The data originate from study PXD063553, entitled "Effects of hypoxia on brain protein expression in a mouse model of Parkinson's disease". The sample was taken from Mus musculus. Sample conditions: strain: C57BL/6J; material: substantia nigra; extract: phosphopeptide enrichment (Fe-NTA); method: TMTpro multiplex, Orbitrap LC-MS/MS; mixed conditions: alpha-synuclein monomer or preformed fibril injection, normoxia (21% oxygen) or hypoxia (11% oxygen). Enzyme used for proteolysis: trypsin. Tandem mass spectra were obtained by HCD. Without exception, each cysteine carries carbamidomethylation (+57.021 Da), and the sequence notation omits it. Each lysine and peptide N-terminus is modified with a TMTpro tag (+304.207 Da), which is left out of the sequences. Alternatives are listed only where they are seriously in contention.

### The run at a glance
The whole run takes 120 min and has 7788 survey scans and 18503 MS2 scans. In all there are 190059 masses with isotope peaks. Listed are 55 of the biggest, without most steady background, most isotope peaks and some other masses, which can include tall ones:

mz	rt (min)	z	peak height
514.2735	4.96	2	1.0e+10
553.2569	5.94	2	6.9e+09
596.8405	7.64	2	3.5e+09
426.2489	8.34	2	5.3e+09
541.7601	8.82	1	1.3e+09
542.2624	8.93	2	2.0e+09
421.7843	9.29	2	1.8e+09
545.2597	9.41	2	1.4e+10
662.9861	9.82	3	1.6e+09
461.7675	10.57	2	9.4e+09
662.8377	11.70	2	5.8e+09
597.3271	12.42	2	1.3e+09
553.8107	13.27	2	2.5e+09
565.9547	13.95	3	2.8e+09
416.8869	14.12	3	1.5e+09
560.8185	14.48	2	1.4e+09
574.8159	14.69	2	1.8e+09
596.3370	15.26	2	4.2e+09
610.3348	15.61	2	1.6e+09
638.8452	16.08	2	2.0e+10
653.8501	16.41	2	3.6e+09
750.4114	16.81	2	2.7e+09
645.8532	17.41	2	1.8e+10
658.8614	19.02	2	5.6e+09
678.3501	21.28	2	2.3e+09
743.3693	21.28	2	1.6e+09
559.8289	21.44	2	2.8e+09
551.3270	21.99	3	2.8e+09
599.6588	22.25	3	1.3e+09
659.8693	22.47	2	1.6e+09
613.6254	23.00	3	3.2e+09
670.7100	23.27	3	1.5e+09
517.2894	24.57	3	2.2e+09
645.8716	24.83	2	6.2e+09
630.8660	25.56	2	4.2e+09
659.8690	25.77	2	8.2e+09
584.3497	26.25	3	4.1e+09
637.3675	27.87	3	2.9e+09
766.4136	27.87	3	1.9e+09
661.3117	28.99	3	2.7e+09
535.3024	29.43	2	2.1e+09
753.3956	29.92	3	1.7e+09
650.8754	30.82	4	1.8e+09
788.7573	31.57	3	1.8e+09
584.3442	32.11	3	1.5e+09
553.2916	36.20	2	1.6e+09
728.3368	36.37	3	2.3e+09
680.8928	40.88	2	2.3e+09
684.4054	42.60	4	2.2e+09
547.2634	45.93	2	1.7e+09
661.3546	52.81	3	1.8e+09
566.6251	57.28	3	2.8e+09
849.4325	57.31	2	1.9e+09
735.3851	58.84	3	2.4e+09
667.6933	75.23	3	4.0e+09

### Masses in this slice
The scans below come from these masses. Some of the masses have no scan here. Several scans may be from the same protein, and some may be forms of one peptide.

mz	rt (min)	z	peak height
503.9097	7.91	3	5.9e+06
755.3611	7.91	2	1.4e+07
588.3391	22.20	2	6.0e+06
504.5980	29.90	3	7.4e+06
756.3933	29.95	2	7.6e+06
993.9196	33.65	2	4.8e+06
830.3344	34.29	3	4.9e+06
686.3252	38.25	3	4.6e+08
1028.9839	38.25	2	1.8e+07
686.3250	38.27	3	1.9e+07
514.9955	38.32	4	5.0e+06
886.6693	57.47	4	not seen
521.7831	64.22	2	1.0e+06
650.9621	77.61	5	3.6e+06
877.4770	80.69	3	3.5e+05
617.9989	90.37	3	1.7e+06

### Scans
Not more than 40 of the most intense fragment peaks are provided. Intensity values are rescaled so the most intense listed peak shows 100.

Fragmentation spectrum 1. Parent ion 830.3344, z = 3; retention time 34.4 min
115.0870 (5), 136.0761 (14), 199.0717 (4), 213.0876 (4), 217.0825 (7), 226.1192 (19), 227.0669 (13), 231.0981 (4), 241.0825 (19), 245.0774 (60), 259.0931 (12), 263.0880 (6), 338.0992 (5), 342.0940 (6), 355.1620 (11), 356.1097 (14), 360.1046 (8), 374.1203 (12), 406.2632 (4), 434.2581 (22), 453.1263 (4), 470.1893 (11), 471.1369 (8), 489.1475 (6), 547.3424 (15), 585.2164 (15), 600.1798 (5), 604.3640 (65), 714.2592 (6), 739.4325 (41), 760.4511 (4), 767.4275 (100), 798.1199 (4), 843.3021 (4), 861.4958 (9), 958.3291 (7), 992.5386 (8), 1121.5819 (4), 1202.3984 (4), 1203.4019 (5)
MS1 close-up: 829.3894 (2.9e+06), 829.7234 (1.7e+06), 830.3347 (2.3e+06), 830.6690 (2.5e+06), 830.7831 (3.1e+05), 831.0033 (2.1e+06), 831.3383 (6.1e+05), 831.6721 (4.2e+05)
Ions assigned: 767.4275 -> b4; 604.3640 -> b3; 245.0774 -> y2-H2O; 739.4325 -> a4; 434.2581 -> b1; 241.0825 -> internal EE-H2O; 226.1192 -> internal PQ; 585.2164 -> internal PQEDD; 547.3424 -> b2; 136.0761 -> imm Y; 259.0931 -> internal EE; 374.1203 -> y3-H2O; 470.1893 -> internal PQED; 355.1620 -> internal PQE; 992.5386 -> b6; 360.1046 -> internal EDD; 714.2592 -> internal PQEDDE; 263.0880 -> y2; 489.1475 -> internal EDDE; 342.0940 -> internal EDD-H2O; 406.2632 -> a1; 231.0981 -> internal EE-CO; 1121.5819 -> b7
Putative peptide: ELGYPQEDDEEDEDEEED
Assignment confidence: fairly confident
From: Protein phosphatase 1 regulatory subunit 1B (Ppp1r1b, Q60829)

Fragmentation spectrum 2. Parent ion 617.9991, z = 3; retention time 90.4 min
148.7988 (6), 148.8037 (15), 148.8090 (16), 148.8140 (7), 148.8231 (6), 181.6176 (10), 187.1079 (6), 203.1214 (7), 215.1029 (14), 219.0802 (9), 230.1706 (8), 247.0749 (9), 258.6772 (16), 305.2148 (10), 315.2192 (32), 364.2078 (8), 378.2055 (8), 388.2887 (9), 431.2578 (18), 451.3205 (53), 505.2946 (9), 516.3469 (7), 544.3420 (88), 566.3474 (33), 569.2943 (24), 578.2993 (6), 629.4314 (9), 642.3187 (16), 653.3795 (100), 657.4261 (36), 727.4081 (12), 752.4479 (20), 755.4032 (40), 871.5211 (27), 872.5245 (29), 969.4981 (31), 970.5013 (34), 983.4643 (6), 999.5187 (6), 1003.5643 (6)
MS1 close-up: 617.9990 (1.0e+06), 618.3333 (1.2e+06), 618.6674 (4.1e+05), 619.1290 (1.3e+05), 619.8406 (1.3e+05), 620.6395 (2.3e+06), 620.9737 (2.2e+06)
Ions assigned: 653.3795 -> y3; 544.3420 -> b3-H3PO4; 451.3205 -> y1; 755.4032 -> b4; 657.4261 -> b4-H3PO4; 970.5013 -> b6 isotope; 566.3474 -> y2; 969.4981 -> b6; 872.5245 -> b6-H3PO4 isotope; 871.5211 -> b6-H3PO4; 752.4479 -> y4; 431.2578 -> b2-H3PO4; 642.3187 -> b3; 215.1029 -> internal VD; 727.4081 -> a4; 305.2148 -> cleaved tag; 247.0749 -> internal DM; 219.0802 -> internal DM-CO; 187.1079 -> internal VS
Putative peptide: GS(ph)LIVDMVSDK
Assignment confidence: confident
From: Glutamate receptor ionotropic, NMDA 2A (Grin2a, P35436)

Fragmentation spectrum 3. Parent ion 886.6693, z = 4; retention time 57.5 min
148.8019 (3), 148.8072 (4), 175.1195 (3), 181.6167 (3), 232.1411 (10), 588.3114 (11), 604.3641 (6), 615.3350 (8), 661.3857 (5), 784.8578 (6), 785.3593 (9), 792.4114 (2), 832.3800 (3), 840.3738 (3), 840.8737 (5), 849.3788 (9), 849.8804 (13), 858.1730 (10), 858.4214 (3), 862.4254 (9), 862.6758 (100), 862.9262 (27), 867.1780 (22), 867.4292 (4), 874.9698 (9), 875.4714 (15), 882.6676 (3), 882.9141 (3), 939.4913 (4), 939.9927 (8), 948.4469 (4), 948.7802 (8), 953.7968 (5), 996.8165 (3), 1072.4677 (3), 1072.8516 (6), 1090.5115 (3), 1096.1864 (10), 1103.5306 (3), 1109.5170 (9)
Ions assigned: 875.4714 -> b13²⁺ isotope; 849.8804 -> y15-H3PO4²⁺ isotope; 588.3114 -> y5; 232.1411 -> y2; 874.9698 -> b13²⁺; 785.3593 -> y14-H3PO4²⁺ isotope; 849.3788 -> y15-H3PO4²⁺; 939.9927 -> b14²⁺ isotope; 615.3350 -> b8²⁺; 784.8578 -> y14-H3PO4²⁺; 604.3641 -> b3; 661.3857 -> b4; 939.4913 -> b14²⁺; 832.3800 -> y7; 1072.4677 -> y10-H3PO4; 175.1195 -> y1
Putative peptide: GLEGPWERPPPLDEPQRDGNS(ph)EDQVEGR
Assignment confidence: fairly confident
From: Protein phosphatase 1 regulatory subunit 1B (Ppp1r1b, Q60829)

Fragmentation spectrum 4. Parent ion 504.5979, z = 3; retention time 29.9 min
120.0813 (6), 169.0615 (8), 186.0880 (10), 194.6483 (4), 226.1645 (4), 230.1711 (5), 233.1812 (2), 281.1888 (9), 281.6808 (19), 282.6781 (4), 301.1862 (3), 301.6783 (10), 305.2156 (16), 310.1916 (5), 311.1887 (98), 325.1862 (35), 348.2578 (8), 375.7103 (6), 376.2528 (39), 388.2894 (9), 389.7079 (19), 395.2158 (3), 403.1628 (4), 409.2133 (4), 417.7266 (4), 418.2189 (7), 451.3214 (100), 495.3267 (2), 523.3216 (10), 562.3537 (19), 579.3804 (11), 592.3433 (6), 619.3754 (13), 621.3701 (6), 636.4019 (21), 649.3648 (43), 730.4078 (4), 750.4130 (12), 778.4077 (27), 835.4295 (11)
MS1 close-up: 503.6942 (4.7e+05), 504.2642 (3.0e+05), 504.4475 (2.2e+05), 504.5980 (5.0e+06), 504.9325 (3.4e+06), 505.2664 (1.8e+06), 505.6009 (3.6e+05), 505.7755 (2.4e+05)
Ions assigned: 451.3214 -> y1; 649.3648 -> b4-H3PO4; 376.2528 -> b1; 778.4077 -> b5-H3PO4; 636.4019 -> y3; 562.3537 -> y2-NH3; 281.6808 -> y2-NH3²⁺; 305.2156 -> cleaved tag; 619.3754 -> y3-NH3; 835.4295 -> b6-H3PO4; 579.3804 -> y2; 523.3216 -> b2; 186.0880 -> internal GQ; 348.2578 -> a1; 120.0813 -> imm F; 592.3433 -> b3-H3PO4; 310.1916 -> y3-NH3²⁺; 226.1645 -> y1²⁺; 495.3267 -> a2
Putative peptide: AFS(ph)GEGQK
Assignment confidence: confident
From: UBX domain-containing protein 2B (Ubxn2b, Q0KL01)

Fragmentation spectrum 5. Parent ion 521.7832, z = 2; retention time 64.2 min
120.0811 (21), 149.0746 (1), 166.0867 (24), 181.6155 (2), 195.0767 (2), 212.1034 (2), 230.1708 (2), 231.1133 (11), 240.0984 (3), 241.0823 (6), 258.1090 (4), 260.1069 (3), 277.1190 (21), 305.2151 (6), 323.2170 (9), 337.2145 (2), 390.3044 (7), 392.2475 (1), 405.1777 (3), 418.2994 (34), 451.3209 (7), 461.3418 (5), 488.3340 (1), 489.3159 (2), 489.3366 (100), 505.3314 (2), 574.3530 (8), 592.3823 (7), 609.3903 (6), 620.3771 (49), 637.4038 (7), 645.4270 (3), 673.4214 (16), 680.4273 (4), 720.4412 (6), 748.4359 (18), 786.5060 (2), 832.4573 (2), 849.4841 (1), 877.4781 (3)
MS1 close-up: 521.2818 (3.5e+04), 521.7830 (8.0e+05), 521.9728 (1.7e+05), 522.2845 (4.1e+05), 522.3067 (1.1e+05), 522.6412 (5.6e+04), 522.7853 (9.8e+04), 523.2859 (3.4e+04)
Ions assigned: no ion series assigned
Putative peptide: unknown

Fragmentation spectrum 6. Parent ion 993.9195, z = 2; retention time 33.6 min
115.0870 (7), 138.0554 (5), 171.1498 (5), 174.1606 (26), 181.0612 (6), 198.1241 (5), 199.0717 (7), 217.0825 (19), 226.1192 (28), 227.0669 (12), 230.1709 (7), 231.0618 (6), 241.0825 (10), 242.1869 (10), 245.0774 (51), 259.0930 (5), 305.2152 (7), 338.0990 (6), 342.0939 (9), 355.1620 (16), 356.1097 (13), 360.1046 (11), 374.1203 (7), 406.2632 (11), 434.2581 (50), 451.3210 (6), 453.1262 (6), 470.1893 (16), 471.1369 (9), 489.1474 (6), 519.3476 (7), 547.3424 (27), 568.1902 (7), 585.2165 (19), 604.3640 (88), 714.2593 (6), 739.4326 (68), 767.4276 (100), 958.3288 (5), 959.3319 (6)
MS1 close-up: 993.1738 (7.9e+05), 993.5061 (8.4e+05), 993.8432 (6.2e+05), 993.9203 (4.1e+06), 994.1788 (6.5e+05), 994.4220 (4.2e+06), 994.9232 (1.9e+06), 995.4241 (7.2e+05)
Relative to scan 1, the neutral mass is about 502.16 Da lighter. Recurring here: that scan's b1, b2, b3 and b4.
Ions assigned: 767.4276 -> b4; 604.3640 -> b3; 739.4326 -> a4; 245.0774 -> y2-H2O; 434.2581 -> b1; 226.1192 -> internal PQ; 547.3424 -> b2; 585.2165 -> internal PQEDD; 470.1893 -> internal PQED; 355.1620 -> internal PQE; 356.1097 -> internal DEE-H2O; 406.2632 -> a1; 360.1046 -> y3-H2O; 241.0825 -> internal EE-H2O; 305.2152 -> cleaved tag; 374.1203 -> internal DEE; 519.3476 -> a2; 489.1474 -> y4-H2O; 714.2593 -> internal PQEDDE; 231.0618 -> internal DD; 198.1241 -> internal PQ-CO; 259.0930 -> internal EE
Putative peptide: ELGYPQEDDEEDED
Assignment confidence: tentative
From: Protein phosphatase 1 regulatory subunit 1B (Ppp1r1b, Q60829), if the peptide is right

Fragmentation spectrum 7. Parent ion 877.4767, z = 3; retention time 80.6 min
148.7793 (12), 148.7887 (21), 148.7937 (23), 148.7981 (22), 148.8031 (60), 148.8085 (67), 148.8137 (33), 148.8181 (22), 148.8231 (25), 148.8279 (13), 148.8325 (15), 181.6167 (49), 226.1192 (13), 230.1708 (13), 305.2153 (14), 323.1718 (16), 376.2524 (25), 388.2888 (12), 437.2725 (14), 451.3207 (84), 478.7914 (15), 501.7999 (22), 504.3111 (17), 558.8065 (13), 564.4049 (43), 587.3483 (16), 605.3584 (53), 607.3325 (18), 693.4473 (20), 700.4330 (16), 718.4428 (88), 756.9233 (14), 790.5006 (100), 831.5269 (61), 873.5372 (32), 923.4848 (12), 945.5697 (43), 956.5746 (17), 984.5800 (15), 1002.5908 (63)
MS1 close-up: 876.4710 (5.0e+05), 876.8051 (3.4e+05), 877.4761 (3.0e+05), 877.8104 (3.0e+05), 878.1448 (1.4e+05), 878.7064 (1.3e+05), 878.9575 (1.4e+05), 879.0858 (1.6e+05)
Ions assigned: 790.5006 -> y4; 718.4428 -> b5; 451.3207 -> y1; 1002.5908 -> b8; 831.5269 -> b6; 605.3584 -> b4; 945.5697 -> b7; 564.4049 -> y2; 873.5372 -> y5-H3PO4; 376.2524 -> b1; 693.4473 -> y3; 504.3111 -> b3; 323.1718 -> internal PPQ; 700.4330 -> b5-H2O; 587.3483 -> b4-H2O; 984.5800 -> b8-H2O; 305.2153 -> cleaved tag; 437.2725 -> y5-H3PO4²⁺; 226.1192 -> internal PQ
Putative peptide: AAGTLLNGPPQFSTT(ph)PEIK
Assignment confidence: fairly confident
From: CCR4-NOT transcription complex subunit 3 (Cnot3, Q8K0V4)

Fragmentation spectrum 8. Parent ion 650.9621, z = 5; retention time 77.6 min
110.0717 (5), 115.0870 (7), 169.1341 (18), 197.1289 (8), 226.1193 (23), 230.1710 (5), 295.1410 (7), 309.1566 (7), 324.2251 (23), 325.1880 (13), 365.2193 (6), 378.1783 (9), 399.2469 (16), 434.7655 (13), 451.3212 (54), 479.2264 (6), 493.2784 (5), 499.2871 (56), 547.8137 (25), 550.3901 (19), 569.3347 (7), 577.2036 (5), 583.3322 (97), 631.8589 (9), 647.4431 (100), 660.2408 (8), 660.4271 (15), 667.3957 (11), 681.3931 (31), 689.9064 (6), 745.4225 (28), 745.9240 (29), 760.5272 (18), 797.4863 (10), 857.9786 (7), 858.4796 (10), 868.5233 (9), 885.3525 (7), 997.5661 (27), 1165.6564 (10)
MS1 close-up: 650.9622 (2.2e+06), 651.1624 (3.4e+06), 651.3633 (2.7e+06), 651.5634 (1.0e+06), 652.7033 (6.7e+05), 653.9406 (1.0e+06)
Ions assigned: 647.4431 -> y3; 583.3322 -> b8²⁺; 499.2871 -> b6²⁺; 451.3212 -> y1; 681.3931 -> b10²⁺; 745.9240 -> b11²⁺ isotope; 745.4225 -> b11²⁺; 997.5661 -> b6; 547.8137 -> b7²⁺; 226.1193 -> internal QP; 324.2251 -> y3²⁺; 550.3901 -> y2; 760.5272 -> y4; 169.1341 -> internal PV-CO; 399.2469 -> b4²⁺; 660.4271 -> b3; 325.1880 -> internal PVQ; 434.7655 -> b5²⁺; 1165.6564 -> b8; 858.4796 -> b13²⁺ isotope; 797.4863 -> b4; 868.5233 -> b5; 631.8589 -> b9²⁺; 197.1289 -> internal PV; 857.9786 -> b13²⁺; 365.2193 -> internal PAPV; 110.0717 -> imm H; 577.2036 -> internal PQPSS(ph); 493.2784 -> internal PAPVQ
Putative peptide: LLEHAEPAPVQPQPSS(ph)PQTVLPVK
Assignment confidence: leaning
Competing matches: LLEHAEPAPVQPQPS(ph)SPQTVLPVK (doubtful); LLEHAEPAPVQPQPSSPQT(ph)VLPVK (doubtful)
Localization is not certain.
From: Ubiquitin-protein ligase E3B (Ube3b, Q9ES34)

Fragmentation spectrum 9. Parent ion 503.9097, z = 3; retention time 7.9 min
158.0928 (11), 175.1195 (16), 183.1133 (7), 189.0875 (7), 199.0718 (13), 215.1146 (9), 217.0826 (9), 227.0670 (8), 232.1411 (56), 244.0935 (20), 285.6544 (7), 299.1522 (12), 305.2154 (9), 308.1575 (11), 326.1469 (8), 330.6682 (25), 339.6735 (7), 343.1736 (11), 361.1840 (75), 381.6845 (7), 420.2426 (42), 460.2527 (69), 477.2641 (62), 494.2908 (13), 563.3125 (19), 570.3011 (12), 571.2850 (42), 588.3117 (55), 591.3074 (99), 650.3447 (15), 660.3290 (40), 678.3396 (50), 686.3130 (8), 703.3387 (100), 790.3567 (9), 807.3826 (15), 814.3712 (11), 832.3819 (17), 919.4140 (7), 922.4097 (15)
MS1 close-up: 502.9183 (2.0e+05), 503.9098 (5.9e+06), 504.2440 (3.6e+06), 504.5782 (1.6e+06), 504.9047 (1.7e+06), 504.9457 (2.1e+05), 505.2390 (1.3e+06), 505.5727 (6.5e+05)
Against scan 3, this peptide measures about 2033.94 Da lighter. Shared peaks include scan 3's y1, y2, y5 and y7.
Ions assigned: 703.3387 -> y6; 591.3074 -> b3; 361.1840 -> y3; 460.2527 -> y4; 477.2641 -> b2; 232.1411 -> y2; 588.3117 -> y5; 678.3396 -> b4; 571.2850 -> y5-NH3; 420.2426 -> b1; 660.3290 -> b4-H2O; 244.0935 -> internal DQ; 563.3125 -> a3; 832.3819 -> y7; 175.1195 -> y1; 807.3826 -> b5; 650.3447 -> a4; 922.4097 -> b6; 199.0718 -> internal SE-H2O; 570.3011 -> y5-H2O; 814.3712 -> y7-H2O; 158.0928 -> y1-NH3; 343.1736 -> y3-H2O; 790.3567 -> b5-NH3; 217.0826 -> internal SE; 215.1146 -> y2-NH3; 305.2154 -> cleaved tag; 686.3130 -> y6-NH3; 189.0875 -> internal SE-CO; 285.6544 -> y5-H2O²⁺; 919.4140 -> y8
Putative peptide: DGNSEDQVEGR
Assignment confidence: confident
From: Protein phosphatase 1 regulatory subunit 1B (Ppp1r1b, Q60829)

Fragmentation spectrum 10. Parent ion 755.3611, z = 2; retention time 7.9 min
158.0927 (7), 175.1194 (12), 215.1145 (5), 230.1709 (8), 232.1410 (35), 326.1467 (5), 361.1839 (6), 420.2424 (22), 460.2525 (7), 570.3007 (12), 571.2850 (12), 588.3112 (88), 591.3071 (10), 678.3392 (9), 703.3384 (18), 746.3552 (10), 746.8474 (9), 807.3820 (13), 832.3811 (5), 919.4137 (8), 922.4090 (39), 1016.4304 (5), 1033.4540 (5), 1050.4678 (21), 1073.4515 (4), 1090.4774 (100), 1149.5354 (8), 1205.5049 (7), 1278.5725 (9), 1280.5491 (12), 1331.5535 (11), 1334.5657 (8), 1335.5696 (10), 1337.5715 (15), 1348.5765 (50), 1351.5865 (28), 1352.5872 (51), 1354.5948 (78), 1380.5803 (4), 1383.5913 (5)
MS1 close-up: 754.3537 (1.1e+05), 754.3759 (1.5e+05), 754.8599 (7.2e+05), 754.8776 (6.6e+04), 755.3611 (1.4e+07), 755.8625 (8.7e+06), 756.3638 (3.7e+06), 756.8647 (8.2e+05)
The same neutral mass as scan 9, in a different charge state and at about the same time. Shared peaks include scan 9's y1, y2, y3, y4, y5, y6, y7 and y8.
Ions assigned: 1090.4774 -> y10; 588.3112 -> y5; 922.4090 -> b6; 232.1410 -> y2; 420.2424 -> b1; 1050.4678 -> b7; 703.3384 -> y6; 807.3820 -> b5; 570.3007 -> y5-H2O; 175.1194 -> y1; 571.2850 -> y5-NH3; 591.3071 -> b3; 746.3552 -> precursor-H2O²⁺; 746.8474 -> precursor-NH3²⁺; 678.3392 -> b4; 1278.5725 -> b9; 919.4137 -> y8; 1149.5354 -> b8; 158.0927 -> y1-NH3; 460.2525 -> y4; 361.1839 -> y3; 215.1145 -> y2-NH3; 832.3811 -> y7; 1033.4540 -> y9; 1016.4304 -> y9-NH3; 1073.4515 -> y10-NH3
Putative peptide: DGNSEDQVEGR
Assignment confidence: confident
From: Protein phosphatase 1 regulatory subunit 1B (Ppp1r1b, Q60829)

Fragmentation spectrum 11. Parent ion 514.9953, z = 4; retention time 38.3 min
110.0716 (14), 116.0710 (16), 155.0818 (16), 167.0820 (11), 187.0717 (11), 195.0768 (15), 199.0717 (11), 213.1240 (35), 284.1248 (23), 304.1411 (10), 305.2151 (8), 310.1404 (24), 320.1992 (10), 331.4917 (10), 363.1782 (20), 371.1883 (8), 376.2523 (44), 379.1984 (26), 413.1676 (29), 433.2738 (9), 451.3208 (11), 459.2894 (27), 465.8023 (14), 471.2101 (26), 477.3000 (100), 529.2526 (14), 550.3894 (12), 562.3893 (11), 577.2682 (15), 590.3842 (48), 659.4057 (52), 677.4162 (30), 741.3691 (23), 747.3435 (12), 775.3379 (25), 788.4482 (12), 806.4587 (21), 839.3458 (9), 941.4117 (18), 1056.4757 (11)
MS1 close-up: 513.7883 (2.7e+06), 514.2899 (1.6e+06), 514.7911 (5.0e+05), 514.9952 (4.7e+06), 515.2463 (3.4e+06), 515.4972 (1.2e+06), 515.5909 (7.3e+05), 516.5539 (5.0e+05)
Ions assigned: 477.3000 -> b2; 659.4057 -> b4-H2O; 590.3842 -> b3; 376.2523 -> b1; 213.1240 -> y2; 677.4162 -> b4; 413.1676 -> internal EPGE; 459.2894 -> b2-H2O; 379.1984 -> y4-H3PO4; 284.1248 -> internal EPG; 741.3691 -> y7-H3PO4; 806.4587 -> b5; 363.1782 -> internal PQH; 155.0818 -> internal PG; 116.0710 -> y1; 577.2682 -> y11-H3PO4²⁺; 110.0716 -> imm H; 788.4482 -> b5-H2O; 562.3893 -> a3; 1056.4757 -> y10-H3PO4; 187.0717 -> internal GE; 839.3458 -> y7; 371.1883 -> y7-H3PO4²⁺; 305.2151 -> cleaved tag
Putative peptide: ATLSEPGEEPQHPS(ph)PP
Assignment confidence: confident
From: Protein phosphatase 1 regulatory subunit 1B (Ppp1r1b, Q60829)

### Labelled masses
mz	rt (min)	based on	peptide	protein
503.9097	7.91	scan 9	DGNSEDQVEGR	Ppp1r1b
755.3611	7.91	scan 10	DGNSEDQVEGR	Ppp1r1b
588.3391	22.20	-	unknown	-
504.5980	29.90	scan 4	AFS(ph)GEGQK	Ubxn2b
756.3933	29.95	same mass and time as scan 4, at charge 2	AFS(ph)GEGQK	Ubxn2b
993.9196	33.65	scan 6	ELGYPQEDDEEDED (uncertain)	Ppp1r1b, if the peptide is right
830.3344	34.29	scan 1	ELGYPQEDDEEDEDEEED	Ppp1r1b
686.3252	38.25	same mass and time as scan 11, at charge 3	ATLSEPGEEPQHPS(ph)PP	Ppp1r1b
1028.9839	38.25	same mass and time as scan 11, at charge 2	ATLSEPGEEPQHPS(ph)PP	Ppp1r1b
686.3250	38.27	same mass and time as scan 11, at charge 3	ATLSEPGEEPQHPS(ph)PP	Ppp1r1b
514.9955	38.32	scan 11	ATLSEPGEEPQHPS(ph)PP	Ppp1r1b
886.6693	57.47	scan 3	GLEGPWERPPPLDEPQRDGNS(ph)EDQVEGR	Ppp1r1b
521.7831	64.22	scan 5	unknown	-
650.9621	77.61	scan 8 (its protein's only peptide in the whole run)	LLEHAEPAPVQPQPSS(ph)PQTVLPVK (site uncertain)	Ube3b (rests on one peptide)
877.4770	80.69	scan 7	AAGTLLNGPPQFSTT(ph)PEIK	Cnot3
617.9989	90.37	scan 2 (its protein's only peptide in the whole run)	GS(ph)LIVDMVSDK	Grin2a (rests on one peptide)

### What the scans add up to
- Scans 1, 3, 9, 10 and 11: 4 peptides of Protein phosphatase 1 regulatory subunit 1B (Ppp1r1b, Q60829). These scans cover residues 108-125 and 151-194 of its 194 residues. Scan 6 may belong here too.